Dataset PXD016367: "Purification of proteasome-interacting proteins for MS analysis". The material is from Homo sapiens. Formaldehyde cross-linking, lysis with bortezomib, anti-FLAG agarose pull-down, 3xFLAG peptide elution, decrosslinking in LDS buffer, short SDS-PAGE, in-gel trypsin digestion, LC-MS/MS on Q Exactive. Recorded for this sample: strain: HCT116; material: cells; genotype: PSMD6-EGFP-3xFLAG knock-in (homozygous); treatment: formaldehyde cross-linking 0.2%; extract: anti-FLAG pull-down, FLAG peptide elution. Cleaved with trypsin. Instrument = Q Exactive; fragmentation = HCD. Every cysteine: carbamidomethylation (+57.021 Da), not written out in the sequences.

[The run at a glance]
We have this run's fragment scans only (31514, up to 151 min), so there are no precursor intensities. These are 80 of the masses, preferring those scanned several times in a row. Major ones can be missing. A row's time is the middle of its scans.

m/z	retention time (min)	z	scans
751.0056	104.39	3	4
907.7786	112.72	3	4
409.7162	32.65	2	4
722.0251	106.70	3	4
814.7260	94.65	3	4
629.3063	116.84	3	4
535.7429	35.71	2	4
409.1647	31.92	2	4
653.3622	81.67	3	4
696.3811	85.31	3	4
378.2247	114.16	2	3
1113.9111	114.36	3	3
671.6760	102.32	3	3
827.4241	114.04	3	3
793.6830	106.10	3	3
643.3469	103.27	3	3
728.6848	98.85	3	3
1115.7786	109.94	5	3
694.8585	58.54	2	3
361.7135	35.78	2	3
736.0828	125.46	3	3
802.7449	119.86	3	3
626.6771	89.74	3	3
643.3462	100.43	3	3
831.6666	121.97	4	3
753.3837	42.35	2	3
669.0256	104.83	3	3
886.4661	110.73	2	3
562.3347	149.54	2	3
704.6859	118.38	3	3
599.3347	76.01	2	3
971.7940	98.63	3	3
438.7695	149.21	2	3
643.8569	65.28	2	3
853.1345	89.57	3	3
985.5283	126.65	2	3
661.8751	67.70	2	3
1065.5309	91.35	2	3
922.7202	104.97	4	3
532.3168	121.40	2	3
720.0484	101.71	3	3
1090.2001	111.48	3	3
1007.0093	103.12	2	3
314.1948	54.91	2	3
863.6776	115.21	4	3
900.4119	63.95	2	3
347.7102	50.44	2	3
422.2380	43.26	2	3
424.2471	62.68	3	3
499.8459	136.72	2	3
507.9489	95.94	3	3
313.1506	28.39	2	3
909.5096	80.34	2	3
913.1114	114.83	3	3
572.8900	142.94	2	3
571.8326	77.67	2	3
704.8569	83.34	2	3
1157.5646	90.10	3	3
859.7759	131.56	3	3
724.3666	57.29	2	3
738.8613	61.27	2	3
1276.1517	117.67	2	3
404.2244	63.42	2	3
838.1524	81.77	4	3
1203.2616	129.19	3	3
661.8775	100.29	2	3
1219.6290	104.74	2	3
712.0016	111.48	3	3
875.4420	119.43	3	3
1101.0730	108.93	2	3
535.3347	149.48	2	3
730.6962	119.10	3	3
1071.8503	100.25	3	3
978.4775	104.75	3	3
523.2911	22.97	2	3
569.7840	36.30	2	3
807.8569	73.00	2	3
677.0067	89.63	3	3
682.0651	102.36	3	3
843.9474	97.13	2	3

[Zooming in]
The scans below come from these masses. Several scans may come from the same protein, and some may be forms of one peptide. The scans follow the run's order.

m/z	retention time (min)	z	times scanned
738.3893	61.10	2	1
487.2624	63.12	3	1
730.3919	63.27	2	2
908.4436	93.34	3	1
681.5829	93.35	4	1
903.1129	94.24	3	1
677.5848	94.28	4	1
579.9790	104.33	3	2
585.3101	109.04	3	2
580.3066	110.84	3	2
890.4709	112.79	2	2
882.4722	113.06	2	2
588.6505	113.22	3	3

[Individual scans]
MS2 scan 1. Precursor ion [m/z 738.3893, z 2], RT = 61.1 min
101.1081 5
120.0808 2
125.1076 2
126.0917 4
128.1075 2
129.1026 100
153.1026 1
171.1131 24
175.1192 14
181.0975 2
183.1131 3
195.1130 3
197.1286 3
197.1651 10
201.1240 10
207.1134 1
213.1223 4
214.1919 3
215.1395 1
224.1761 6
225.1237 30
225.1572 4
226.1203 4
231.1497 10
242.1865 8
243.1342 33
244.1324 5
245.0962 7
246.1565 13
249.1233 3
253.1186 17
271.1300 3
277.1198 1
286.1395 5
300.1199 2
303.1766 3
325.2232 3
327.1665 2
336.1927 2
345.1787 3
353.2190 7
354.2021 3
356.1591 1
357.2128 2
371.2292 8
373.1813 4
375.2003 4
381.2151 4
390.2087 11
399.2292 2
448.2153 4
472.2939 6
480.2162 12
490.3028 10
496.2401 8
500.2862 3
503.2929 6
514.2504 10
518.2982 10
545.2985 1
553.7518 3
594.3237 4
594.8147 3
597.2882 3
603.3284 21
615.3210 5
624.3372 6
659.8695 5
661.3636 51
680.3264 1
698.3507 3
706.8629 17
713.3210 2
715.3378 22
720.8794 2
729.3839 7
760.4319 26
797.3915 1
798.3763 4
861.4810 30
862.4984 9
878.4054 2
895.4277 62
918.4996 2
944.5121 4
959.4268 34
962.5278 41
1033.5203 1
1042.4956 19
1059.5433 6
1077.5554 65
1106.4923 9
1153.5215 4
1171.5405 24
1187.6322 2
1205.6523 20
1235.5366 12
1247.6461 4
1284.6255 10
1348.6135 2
Peptide: [Acetyl]-DIKDTTVGTLSQR, probability 0.80; else something else, probability 0.20
Annotated peaks: y1 (175.1192) | y2 (303.1766) | y3 (390.2087) | y4 (503.2929) | y6 (661.3636) | y7 (760.4319) | y8 (861.4810) | y9 (962.5278) | y10 (1077.5554) | y11 (1205.6523) | y11++ (603.3284) | y12++ (659.8695) | b2 (271.1300) | b3 (399.2292) | b4 (514.2504) | y3-NH3 (373.1813) | y9-H2O (944.5121) | y10-H2O (1059.5433) | y11-H2O (1187.6322) | y11-H2O++ (594.3237) | y11-NH3++ (594.8147) | b2-H2O (253.1186) | b3-H2O (381.2151) | b4-H2O (496.2401) | b5-H2O (597.2882) | b12-NH3 (1284.6255) | a2 (243.1342) | a3 (371.2292) | precursor-H2O++ (729.3839) | int. TV-H2O (183.1131) | int. TL-H2O (197.1286) | int. TV (201.1240) | int. IK-CO (214.1919) | int. TL (215.1395) | int. IK (242.1865) | int. KDT-H2O (327.1665) | int. KDT (345.1787) | int. IKD (357.2128) | immonium K (101.1081)

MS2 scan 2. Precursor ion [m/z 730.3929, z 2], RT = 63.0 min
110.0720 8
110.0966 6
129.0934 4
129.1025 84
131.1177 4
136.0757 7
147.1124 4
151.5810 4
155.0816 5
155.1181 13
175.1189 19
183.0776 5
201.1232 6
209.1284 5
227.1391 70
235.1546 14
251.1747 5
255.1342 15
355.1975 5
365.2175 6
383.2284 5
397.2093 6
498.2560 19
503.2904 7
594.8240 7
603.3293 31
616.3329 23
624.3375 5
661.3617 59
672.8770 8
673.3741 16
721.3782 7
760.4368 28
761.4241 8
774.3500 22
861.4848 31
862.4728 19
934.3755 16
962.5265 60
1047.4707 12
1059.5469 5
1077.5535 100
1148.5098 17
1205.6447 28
Peptide: [Delta:H(2)C(2)]-DIKDTTVGTLSQR, probability 0.60; else something else, probability 0.40
Annotated peaks: y1 (175.1189) | y4 (503.2904) | y6 (661.3617) | y7 (760.4368) | y8 (861.4848) | y9 (962.5265) | y10 (1077.5535) | y11 (1205.6447) | y11++ (603.3293) | b2 (255.1342) | b3 (383.2284) | b4 (498.2560) | y10-H2O (1059.5469) | b3-H2O (365.2175) | a2 (227.1391) | precursor-H2O++ (721.3782) | int. TV (201.1232)

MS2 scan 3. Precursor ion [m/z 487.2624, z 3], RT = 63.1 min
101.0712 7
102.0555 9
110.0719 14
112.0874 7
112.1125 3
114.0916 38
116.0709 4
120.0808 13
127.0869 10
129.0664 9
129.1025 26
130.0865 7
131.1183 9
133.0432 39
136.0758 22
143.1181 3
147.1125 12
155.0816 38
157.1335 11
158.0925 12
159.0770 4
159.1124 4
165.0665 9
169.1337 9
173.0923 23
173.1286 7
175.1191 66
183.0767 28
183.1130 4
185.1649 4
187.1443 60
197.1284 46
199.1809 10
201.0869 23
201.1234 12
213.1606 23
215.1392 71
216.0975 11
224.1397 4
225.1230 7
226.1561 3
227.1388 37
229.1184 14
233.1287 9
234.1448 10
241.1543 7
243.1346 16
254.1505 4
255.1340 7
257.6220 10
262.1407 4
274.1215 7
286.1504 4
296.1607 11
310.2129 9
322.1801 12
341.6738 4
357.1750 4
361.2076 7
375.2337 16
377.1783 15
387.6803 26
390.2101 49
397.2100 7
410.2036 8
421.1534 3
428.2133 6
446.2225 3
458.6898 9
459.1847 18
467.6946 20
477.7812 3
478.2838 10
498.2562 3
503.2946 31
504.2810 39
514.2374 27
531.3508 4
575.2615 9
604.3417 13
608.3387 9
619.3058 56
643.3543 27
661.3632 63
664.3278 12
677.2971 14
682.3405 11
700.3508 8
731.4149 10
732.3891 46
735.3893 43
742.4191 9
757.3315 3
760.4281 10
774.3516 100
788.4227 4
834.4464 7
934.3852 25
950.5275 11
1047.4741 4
Peptide: [Delta:H(2)C(2)]-DIKDTTVGTLSQR, probability 0.60; else something else, probability 0.40
Annotated peaks: y1 (175.1191) | y3 (390.2101) | y4 (503.2946) | y5 (604.3417) | y6 (661.3632) | y7 (760.4281) | b2 (255.1340) | b4 (498.2562) | b6 (700.3508) | y1-NH3 (158.0925) | y2-NH3 (286.1504) | y6-H2O (643.3543) | y6-H2O++ (322.1801) | y7-H2O (742.4191) | b3-H2O++ (183.1130) | b6-H2O (682.3405) | b6-H2O++ (341.6738) | a2 (227.1388) | int. KDTT (446.2225) | immonium Q (101.0712) | immonium R-NH3 (112.0874)

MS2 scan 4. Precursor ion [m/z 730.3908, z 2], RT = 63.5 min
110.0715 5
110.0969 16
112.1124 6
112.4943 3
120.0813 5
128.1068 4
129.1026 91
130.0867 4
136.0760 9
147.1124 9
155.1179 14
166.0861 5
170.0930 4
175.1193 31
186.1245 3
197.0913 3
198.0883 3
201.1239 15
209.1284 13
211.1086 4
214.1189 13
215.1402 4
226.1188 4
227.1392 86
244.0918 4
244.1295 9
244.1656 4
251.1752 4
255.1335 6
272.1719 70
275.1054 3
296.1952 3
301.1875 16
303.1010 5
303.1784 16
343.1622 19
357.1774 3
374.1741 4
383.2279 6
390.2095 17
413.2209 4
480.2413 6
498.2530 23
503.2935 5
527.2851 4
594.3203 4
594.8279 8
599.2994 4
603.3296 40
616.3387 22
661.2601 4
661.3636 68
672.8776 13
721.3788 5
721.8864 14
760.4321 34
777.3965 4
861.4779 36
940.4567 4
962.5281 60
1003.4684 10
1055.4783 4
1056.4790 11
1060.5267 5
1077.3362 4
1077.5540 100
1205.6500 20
Peptide: [Delta:H(2)C(2)]-DIKDTTVGTLSQR, probability 0.70; else something else, probability 0.30
Annotated peaks: y1 (175.1193) | y2 (303.1784) | y3 (390.2095) | y4 (503.2935) | y6 (661.3636) | y7 (760.4321) | y8 (861.4779) | y9 (962.5281) | y10 (1077.5540) | y11 (1205.6500) | y11++ (603.3296) | b2 (255.1335) | b3 (383.2279) | b4 (498.2530) | b5 (599.2994) | y10-NH3 (1060.5267) | y11-H2O++ (594.3203) | b4-H2O (480.2413) | b9-NH3 (940.4567) | a2 (227.1392) | precursor-H2O++ (721.3788) | int. TV (201.1239) | int. TL (215.1402) | int. KD (244.1295)

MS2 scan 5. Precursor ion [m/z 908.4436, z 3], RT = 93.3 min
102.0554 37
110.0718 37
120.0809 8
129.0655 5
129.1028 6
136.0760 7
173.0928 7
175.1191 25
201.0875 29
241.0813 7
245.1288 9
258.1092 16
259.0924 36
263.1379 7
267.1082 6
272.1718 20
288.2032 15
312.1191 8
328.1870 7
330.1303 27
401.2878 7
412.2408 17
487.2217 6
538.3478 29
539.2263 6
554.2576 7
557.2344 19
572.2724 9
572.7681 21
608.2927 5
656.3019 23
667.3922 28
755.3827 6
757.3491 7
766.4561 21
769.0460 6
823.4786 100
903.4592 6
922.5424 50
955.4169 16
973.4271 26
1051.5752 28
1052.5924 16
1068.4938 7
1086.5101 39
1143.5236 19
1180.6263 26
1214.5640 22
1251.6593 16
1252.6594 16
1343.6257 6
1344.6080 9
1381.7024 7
Peptide: [Acetyl]-TFEHVTSEIGAEEAEEVGVEHLLR, probability 0.75; else something else, probability 0.25
Annotated peaks: y1 (175.1191) | y2 (288.2032) | y3 (401.2878) | y4 (538.3478) | y5 (667.3922) | y6 (766.4561) | y7 (823.4786) | y7++ (412.2408) | y8 (922.5424) | y9 (1051.5752) | y10 (1180.6263) | y11 (1251.6593) | y13++ (755.3827) | b4 (557.2344) | b5 (656.3019) | b6 (757.3491) | b8 (973.4271) | b8++ (487.2217) | b9 (1086.5101) | b10 (1143.5236) | b10++ (572.2724) | b11 (1214.5640) | b12 (1343.6257) | b4-H2O (539.2263) | b8-H2O (955.4169) | b9-H2O (1068.4938) | a2 (263.1379) | int. GA (129.0655) | int. AE-CO (173.0928) | int. AE (201.0875) | int. EE-H2O (241.0813) | int. GAE (258.1092) | int. EE (259.0924) | int. EH (267.1082) | int. AEE-H2O (312.1191) | int. AEE (330.1303) | immonium E (102.0554) | immonium H (110.0718) | immonium F (120.0809) | y11 M+1 (1252.6594)

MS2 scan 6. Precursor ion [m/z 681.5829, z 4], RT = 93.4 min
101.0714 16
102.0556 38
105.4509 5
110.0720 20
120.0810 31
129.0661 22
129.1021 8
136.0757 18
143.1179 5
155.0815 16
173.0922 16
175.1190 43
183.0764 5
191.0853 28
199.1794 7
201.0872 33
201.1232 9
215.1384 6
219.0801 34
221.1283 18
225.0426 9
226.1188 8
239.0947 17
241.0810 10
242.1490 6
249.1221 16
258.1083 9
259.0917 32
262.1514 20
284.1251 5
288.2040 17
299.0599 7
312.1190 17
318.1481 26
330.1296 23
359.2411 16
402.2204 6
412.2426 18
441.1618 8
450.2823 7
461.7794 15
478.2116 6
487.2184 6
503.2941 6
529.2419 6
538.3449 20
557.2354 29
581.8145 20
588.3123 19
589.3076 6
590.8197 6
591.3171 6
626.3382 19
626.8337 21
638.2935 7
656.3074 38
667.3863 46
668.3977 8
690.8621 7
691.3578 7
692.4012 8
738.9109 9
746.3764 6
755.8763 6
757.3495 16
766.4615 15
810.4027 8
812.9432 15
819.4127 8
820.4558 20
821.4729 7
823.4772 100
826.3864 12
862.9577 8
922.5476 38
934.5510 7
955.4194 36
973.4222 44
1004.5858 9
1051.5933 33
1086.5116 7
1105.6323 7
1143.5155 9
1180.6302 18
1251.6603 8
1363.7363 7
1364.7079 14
Peptide: [Acetyl]-TFEHVTSEIGAEEAEEVGVEHLLR, probability 0.50; else something else, probability 0.50
Annotated peaks: y1 (175.1190) | y2 (288.2040) | y4 (538.3449) | y5 (667.3863) | y6 (766.4615) | y7 (823.4772) | y7++ (412.2426) | y8 (922.5476) | y8++ (461.7794) | y9 (1051.5933) | y10 (1180.6302) | y10++ (590.8197) | y11 (1251.6603) | y11++ (626.3382) | y12++ (690.8621) | y15++ (819.4127) | b4 (557.2354) | b5 (656.3074) | b6 (757.3495) | b8 (973.4222) | b8++ (487.2184) | b9 (1086.5116) | b10 (1143.5155) | y10-H2O++ (581.8145) | y13-H2O++ (746.3764) | y15-H2O++ (810.4027) | b5-H2O (638.2935) | b7-H2O (826.3864) | b8-H2O (955.4194) | b8-H2O++ (478.2116) | a4 (529.2419) | int. GA-CO (101.0714) | int. GA (129.0661) | int. AE-CO (173.0922) | int. AE-H2O (183.0764) | int. AE (201.0872) | int. VT (201.1232) | int. EE-H2O (241.0810) | int. IGA (242.1490) | int. GAE (258.1083) | int. EE (259.0917) | int. AEE-H2O (312.1190) | int. AEE (330.1296) | immonium E (102.0556) | immonium H (110.0720) | immonium F (120.0810) | y10++ M+1 (591.3171) | y12++ M+1 (691.3578)

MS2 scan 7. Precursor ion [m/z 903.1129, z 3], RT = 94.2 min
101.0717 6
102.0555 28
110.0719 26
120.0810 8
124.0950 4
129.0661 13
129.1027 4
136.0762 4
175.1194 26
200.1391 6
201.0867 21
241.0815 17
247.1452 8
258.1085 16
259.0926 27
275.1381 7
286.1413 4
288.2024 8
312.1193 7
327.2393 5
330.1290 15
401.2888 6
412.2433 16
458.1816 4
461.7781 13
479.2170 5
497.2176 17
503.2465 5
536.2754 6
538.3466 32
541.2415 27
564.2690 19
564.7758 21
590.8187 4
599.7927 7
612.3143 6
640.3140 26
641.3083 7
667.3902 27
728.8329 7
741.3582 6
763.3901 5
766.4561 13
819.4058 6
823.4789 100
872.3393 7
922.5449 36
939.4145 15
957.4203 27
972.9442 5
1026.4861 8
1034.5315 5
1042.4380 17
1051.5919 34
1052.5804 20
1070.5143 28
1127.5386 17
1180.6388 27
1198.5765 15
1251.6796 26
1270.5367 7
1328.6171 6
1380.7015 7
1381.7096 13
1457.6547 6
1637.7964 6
Peptide: [Delta:H(2)C(2)]-TFEHVTSEIGAEEAEEVGVEHLLR, probability 0.85; else something else, probability 0.15
Annotated peaks: y1 (175.1194) | y2 (288.2024) | y3 (401.2888) | y4 (538.3466) | y5 (667.3902) | y6 (766.4561) | y7 (823.4789) | y7++ (412.2433) | y8 (922.5449) | y8++ (461.7781) | y9 (1051.5919) | y10 (1180.6388) | y10++ (590.8187) | y11 (1251.6796) | y12 (1380.7015) | y15 (1637.7964) | y15++ (819.4058) | y19++ (1034.5315) | b2 (275.1381) | b4 (541.2415) | b5 (640.3140) | b6 (741.3582) | b8 (957.4203) | b8++ (479.2170) | b9 (1070.5143) | b10 (1127.5386) | b10++ (564.2690) | b11 (1198.5765) | b11++ (599.7927) | b13++ (728.8329) | b8-H2O (939.4145) | a2 (247.1452) | a5 (612.3143) | int. GA-CO (101.0717) | int. GA (129.0661) | int. AE (201.0867) | int. EE-H2O (241.0815) | int. GAE (258.1085) | int. EE (259.0926) | int. EVG (286.1413) | int. AEE-H2O (312.1193) | int. AEE (330.1290) | immonium E (102.0555) | immonium H (110.0719) | immonium F (120.0810) | b10++ M+1 (564.7758)

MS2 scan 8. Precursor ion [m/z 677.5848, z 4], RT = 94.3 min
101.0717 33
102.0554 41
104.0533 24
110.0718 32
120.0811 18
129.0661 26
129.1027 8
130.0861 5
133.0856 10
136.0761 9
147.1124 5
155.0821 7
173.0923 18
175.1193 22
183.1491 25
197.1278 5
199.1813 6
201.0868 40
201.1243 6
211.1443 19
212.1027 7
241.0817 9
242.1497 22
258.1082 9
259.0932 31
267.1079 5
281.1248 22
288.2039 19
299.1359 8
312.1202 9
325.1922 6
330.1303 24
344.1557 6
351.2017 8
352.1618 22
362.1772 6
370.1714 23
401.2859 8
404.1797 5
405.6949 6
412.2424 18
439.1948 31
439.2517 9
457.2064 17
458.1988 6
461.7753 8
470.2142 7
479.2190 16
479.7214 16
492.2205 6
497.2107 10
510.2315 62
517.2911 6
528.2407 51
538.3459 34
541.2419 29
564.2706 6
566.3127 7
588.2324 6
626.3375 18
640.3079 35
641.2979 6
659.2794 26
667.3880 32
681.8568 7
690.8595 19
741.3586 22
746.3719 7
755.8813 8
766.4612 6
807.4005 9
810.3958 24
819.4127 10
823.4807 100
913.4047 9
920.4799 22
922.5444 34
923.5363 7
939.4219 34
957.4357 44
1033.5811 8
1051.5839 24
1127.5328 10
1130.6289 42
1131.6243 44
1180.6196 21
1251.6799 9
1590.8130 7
Same neutral mass as scan 7, at another charge and at about the same time. Shared peaks include scan 7's y7, y7++, y8, y8++, y9, y10, y11 and y15++.
Peptide: [Delta:H(2)C(2)]-TFEHVTSEIGAEEAEEVGVEHLLR, probability 0.80; else something else, probability 0.20
Annotated peaks: y1 (175.1193) | y2 (288.2039) | y3 (401.2859) | y4 (538.3459) | y5 (667.3880) | y6 (766.4612) | y7 (823.4807) | y7++ (412.2424) | y8 (922.5444) | y8++ (461.7753) | y9 (1051.5839) | y9+++ (351.2017) | y10 (1180.6196) | y11 (1251.6799) | y11++ (626.3375) | y12++ (690.8595) | y15++ (819.4127) | b3 (404.1797) | b4 (541.2419) | b5 (640.3079) | b6 (741.3586) | b8 (957.4357) | b8++ (479.2190) | b10 (1127.5328) | b10++ (564.2706) | y5-H2O++ (325.1922) | y9-H2O (1033.5811) | y9-H2O++ (517.2911) | y12-H2O++ (681.8568) | y13-H2O++ (746.3719) | y15-H2O++ (810.3958) | b6-H2O++ (362.1772) | b7-H2O++ (405.6949) | b8-H2O (939.4219) | b8-H2O++ (470.2142) | int. GA-CO (101.0717) | int. GA (129.0661) | int. AE-CO (173.0923) | int. AE (201.0868) | int. VT (201.1243) | int. EE-H2O (241.0817) | int. IGA (242.1497) | int. GAE (258.1082) | int. EE (259.0932) | int. EH (267.1079) | int. AEE-H2O (312.1202) | int. AEE (330.1303) | immonium E (102.0554) | immonium H (110.0718) | immonium F (120.0811) | b8++ M+1 (479.7214)

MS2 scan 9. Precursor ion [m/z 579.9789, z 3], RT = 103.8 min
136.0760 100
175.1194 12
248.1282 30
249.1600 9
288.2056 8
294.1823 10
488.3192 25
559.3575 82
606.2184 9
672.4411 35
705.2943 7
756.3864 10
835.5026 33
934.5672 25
Peptide: TNDQM[Oxidation]VVVYLASLIR, probability 0.99
Annotated peaks: y1 (175.1194) | y2 (288.2056) | y4 (488.3192) | y5 (559.3575) | y6 (672.4411) | y7 (835.5026) | y8 (934.5672) | b5 (606.2184) | b6 (705.2943) | immonium Y (136.0760)

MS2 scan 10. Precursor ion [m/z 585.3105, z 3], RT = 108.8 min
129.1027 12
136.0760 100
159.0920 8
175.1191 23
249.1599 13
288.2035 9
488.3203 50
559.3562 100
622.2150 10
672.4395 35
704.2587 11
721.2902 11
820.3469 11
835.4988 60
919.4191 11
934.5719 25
Relative to scan 9, this peptide measures about 15.99 Da heavier. Recurring here: scan 9's y1, y2, y4, y5, y6, y7 and y8. Shifted by that mass: scan 9's b5 to 622.2150, b6 to 721.2902.
Peptide: TNDQM[Dioxidation]VVVYLASLIR, probability 0.85; else something else, probability 0.15
Annotated peaks: y1 (175.1191) | y2 (288.2035) | y4 (488.3203) | y5 (559.3562) | y6 (672.4395) | y7 (835.4988) | y8 (934.5719) | b5 (622.2150) | b6 (721.2902) | b7 (820.3469) | b8 (919.4191) | b6-NH3 (704.2587) | immonium Y (136.0760)

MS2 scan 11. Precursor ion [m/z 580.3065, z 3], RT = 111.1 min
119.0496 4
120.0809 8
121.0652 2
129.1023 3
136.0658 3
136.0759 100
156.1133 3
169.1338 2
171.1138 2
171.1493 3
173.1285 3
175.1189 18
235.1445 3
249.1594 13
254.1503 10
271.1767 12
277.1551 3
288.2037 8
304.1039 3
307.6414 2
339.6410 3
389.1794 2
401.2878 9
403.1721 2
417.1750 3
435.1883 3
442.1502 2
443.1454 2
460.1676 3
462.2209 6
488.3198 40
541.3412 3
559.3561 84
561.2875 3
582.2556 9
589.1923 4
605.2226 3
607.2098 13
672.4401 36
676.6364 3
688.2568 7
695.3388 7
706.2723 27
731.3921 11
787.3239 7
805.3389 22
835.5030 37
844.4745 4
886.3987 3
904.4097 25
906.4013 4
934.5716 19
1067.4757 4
Relative to scan 9, this peptide measures about 0.98 Da heavier. The peaks in common include that scan's y1, y2, y4, y5, y6, y7 and y8. Moved by the same mass: that scan's b6 to 706.2723.
Peptide: TN[Deamidated]DQM[Oxidation]VVVYLASLIR, probability 0.80; else TNDQ[Deamidated]M[Oxidation]VVVYLASLIR, probability 0.20
The peaks do not settle the modification site.
Annotated peaks (first sequence): y1 (175.1189) | y2 (288.2037) | y3 (401.2878) | y4 (488.3198) | y5 (559.3561) | y6 (672.4401) | y7 (835.5030) | y8 (934.5716) | b4 (460.1676) | b6 (706.2723) | b7 (805.3389) | b8 (904.4097) | b9 (1067.4757) | y2-NH3 (271.1767) | y5-H2O (541.3412) | b4-NH3 (443.1454) | b5-H2O (589.1923) | b6-H2O (688.2568) | b7-H2O (787.3239) | b8-H2O (886.3987) | int. YL-CO (249.1594) | int. YL (277.1551) | immonium Y (136.0759)

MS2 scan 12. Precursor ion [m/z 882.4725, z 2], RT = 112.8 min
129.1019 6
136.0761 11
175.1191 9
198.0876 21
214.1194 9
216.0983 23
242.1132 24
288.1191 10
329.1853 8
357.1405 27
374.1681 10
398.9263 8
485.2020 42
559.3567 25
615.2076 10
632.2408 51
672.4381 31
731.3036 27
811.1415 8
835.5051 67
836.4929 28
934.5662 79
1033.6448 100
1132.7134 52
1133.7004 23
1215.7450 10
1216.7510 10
Relative to scan 9, this peptide measures about 26.02 Da heavier. The peaks in common include that scan's y1, y5, y6, y7 and y8. Moved by the same mass: scan 9's b5 to 632.2408, b6 to 731.3036.
Peptide: [Delta:H(2)C(2)]-TNDQM[Oxidation]VVVYLASLIR, probability 0.85; else something else, probability 0.15
Annotated peaks: y1 (175.1191) | y5 (559.3567) | y6 (672.4381) | y7 (835.5051) | y8 (934.5662) | y9 (1033.6448) | y10 (1132.7134) | b2 (242.1132) | b3 (357.1405) | b4 (485.2020) | b5 (632.2408) | b6 (731.3036) | y11-CH4SO (1215.7450) | b5-NH3 (615.2076) | a2 (214.1194) | immonium Y (136.0761) | y11-CH4SO M+1 (1216.7510)

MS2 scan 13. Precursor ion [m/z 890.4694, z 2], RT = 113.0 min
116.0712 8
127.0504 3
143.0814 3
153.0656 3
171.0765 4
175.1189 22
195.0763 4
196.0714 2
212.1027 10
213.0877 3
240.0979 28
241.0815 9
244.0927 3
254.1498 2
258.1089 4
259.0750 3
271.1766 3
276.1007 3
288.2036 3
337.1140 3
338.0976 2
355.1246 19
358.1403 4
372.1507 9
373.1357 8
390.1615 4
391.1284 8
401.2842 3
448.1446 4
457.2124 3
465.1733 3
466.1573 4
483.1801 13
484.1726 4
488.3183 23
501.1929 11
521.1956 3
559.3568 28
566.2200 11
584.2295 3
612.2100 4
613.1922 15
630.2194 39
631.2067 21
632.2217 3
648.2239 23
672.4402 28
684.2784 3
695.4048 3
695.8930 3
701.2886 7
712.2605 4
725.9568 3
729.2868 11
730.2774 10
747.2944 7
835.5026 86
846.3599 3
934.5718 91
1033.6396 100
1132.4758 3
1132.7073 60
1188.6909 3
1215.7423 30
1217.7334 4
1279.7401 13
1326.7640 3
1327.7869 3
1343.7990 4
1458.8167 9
Relative to scan 9, the neutral mass is about 42.01 Da heavier. Shared peaks include scan 9's y1, y2, y4, y5, y6, y7 and y8. Shifted by that mass: scan 9's b5 to 648.2239, b6 to 747.2944.
Peptide: [Acetyl]-TNDQM[Oxidation]VVVYLASLIR, probability 0.60; else something else, probability 0.40
Annotated peaks: y1 (175.1189) | y2 (288.2036) | y3 (401.2842) | y4 (488.3183) | y5 (559.3568) | y6 (672.4402) | y7 (835.5026) | y8 (934.5718) | y9 (1033.6396) | y10 (1132.7073) | y11 (1279.7401) | b2 (258.1089) | b3 (373.1357) | b4 (501.1929) | b5 (648.2239) | b6 (747.2944) | b7 (846.3599) | y2-NH3 (271.1766) | y11-CH4SO (1215.7423) | y12-CH4SO (1343.7990) | y12-H2O++ (695.4048) | y12-NH3++ (695.8930) | b2-H2O (240.0979) | b2-NH3 (241.0815) | b3-H2O (355.1246) | b4-H2O (483.1801) | b4-NH3 (484.1726) | b5-CH4SO (584.2295) | b5-H2O (630.2194) | b5-NH3 (631.2067) | b6-H2O (729.2868) | b6-NH3 (730.2774) | a1 (116.0712) | int. DQ (244.0927) | int. QM[Oxidation] (276.1007) | int. DQM[Oxidation] (391.1284)

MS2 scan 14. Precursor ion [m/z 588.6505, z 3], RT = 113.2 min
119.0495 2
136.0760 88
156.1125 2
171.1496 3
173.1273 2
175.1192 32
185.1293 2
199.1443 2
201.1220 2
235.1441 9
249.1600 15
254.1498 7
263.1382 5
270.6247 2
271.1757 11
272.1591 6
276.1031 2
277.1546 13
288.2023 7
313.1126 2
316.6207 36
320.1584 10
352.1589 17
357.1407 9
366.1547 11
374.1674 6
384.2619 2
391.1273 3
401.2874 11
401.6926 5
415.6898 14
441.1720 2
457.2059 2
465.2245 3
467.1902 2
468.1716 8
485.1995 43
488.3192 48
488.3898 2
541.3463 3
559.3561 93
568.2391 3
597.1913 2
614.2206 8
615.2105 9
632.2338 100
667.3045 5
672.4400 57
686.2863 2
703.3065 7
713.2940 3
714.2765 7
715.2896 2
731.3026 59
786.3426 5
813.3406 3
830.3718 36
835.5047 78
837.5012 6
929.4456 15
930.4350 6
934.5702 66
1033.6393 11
The same neutral mass as scan 12, at another charge and at about the same time. Recurring here: that scan's b5, b6, y1, y5, y6, y7, y8 and y9.
Peptide: [Delta:H(2)C(2)]-TNDQM[Oxidation]VVVYLASLIR, probability 0.80; else something else, probability 0.20
Annotated peaks: y1 (175.1192) | y2 (288.2023) | y3 (401.2874) | y4 (488.3192) | y5 (559.3561) | y6 (672.4400) | y7 (835.5047) | y8 (934.5702) | y9 (1033.6393) | b3 (357.1407) | b4 (485.1995) | b5 (632.2338) | b6 (731.3026) | b7 (830.3718) | b8 (929.4456) | y2-NH3 (271.1757) | y3-NH3 (384.2619) | y5-H2O (541.3463) | b4-H2O (467.1902) | b4-NH3 (468.1716) | b5-CH4SO (568.2391) | b5-H2O (614.2206) | b5-NH3 (615.2105) | b6-CH4SO (667.3045) | b6-H2O (713.2940) | b6-NH3 (714.2765) | b7-NH3 (813.3406) | a4 (457.2059) | a6 (703.3065) | int. VV-CO (171.1496) | int. SL-CO (173.1273) | int. LA (185.1293) | int. VV (199.1443) | int. SL (201.1220) | int. VY-CO (235.1441) | int. YL-CO (249.1600) | int. LAS-H2O (254.1498) | int. VY (263.1382) | int. LAS (272.1591) | int. QM[Oxidation] (276.1031) | int. YL (277.1546) | int. DQM[Oxidation] (391.1273) | immonium Y (136.0760)

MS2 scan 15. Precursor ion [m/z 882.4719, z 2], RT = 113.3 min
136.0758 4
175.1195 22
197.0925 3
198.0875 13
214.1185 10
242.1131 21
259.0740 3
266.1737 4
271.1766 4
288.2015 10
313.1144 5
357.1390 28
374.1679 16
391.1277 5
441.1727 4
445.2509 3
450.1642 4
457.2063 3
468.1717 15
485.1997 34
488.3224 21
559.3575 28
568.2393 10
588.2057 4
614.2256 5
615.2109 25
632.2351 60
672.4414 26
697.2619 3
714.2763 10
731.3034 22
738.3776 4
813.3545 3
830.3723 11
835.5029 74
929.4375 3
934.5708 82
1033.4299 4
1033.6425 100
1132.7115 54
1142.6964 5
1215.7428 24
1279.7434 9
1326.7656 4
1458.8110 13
The same precursor as scan 12. Recurring here: that scan's b6, y1, y5, y6, y7, y8, y9 and y10.
Peptide: [Delta:H(2)C(2)]-TNDQM[Oxidation]VVVYLASLIR, probability 0.70; else something else, probability 0.30
Annotated peaks: y1 (175.1195) | y2 (288.2015) | y4 (488.3224) | y5 (559.3575) | y6 (672.4414) | y7 (835.5029) | y8 (934.5708) | y9 (1033.6425) | y10 (1132.7115) | y11 (1279.7434) | b2 (242.1131) | b3 (357.1390) | b4 (485.1997) | b5 (632.2351) | b6 (731.3034) | b7 (830.3723) | b8 (929.4375) | y2-NH3 (271.1766) | y11-CH4SO (1215.7428) | b4-NH3 (468.1717) | b5-CH4SO (568.2393) | b5-H2O (614.2256) | b5-NH3 (615.2109) | b6-NH3 (714.2763) | b7-NH3 (813.3545) | a2 (214.1185) | a4 (457.2063) | int. DQM[Oxidation] (391.1277) | int. M[Oxidation]VVV (445.2509) | immonium Y (136.0758)

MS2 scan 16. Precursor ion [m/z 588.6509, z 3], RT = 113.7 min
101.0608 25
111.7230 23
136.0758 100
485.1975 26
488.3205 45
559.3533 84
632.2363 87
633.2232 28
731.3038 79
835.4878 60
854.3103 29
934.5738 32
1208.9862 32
The same neutral mass as scan 12, at another charge. Recurring here: that scan's b4, b5, b6, y5 and y8.
Peptide: [Delta:H(2)C(2)]-TNDQM[Oxidation]VVVYLASLIR, probability 0.90
Annotated peaks: y4 (488.3205) | y5 (559.3533) | y8 (934.5738) | b4 (485.1975) | b5 (632.2363) | b6 (731.3038) | immonium Y (136.0758)

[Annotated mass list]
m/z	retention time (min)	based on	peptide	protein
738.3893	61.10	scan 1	[Acetyl]-DIKDTTVGTLSQR (uncertain)	PSMD7, if the peptide is right
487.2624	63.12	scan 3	[Delta:H(2)C(2)]-DIKDTTVGTLSQR (uncertain)	PSMD7, if the peptide is right
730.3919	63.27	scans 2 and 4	[Delta:H(2)C(2)]-DIKDTTVGTLSQR (uncertain)	PSMD7, if the peptide is right
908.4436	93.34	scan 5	[Acetyl]-TFEHVTSEIGAEEAEEVGVEHLLR (uncertain)	PSMD7, if the peptide is right
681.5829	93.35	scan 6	[Acetyl]-TFEHVTSEIGAEEAEEVGVEHLLR (uncertain)	PSMD7, if the peptide is right
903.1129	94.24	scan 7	[Delta:H(2)C(2)]-TFEHVTSEIGAEEAEEVGVEHLLR	PSMD7
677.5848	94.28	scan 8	[Delta:H(2)C(2)]-TFEHVTSEIGAEEAEEVGVEHLLR (uncertain)	PSMD7, if the peptide is right
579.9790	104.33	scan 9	TNDQM[Oxidation]VVVYLASLIR	PSMD7
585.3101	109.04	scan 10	TNDQM[Dioxidation]VVVYLASLIR	PSMD7
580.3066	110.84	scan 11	TN[Deamidated]DQM[Oxidation]VVVYLASLIR (site uncertain)	PSMD7
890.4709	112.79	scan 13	[Acetyl]-TNDQM[Oxidation]VVVYLASLIR (uncertain)	PSMD7, if the peptide is right
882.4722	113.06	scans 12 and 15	[Delta:H(2)C(2)]-TNDQM[Oxidation]VVVYLASLIR	PSMD7
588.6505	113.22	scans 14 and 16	[Delta:H(2)C(2)]-TNDQM[Oxidation]VVVYLASLIR	PSMD7

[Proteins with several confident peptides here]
- Scans 7, 9, 10, 11, 12 and 16: 2 peptides of 26S proteasome non-ATPase regulatory subunit 7 (PSMD7, P51665). These scans cover residues 154-177 and 253-267 of its 324 residues. Scans 1, 2, 3, 4, 5, 6, 8, 13, 14 and 15 may belong here too.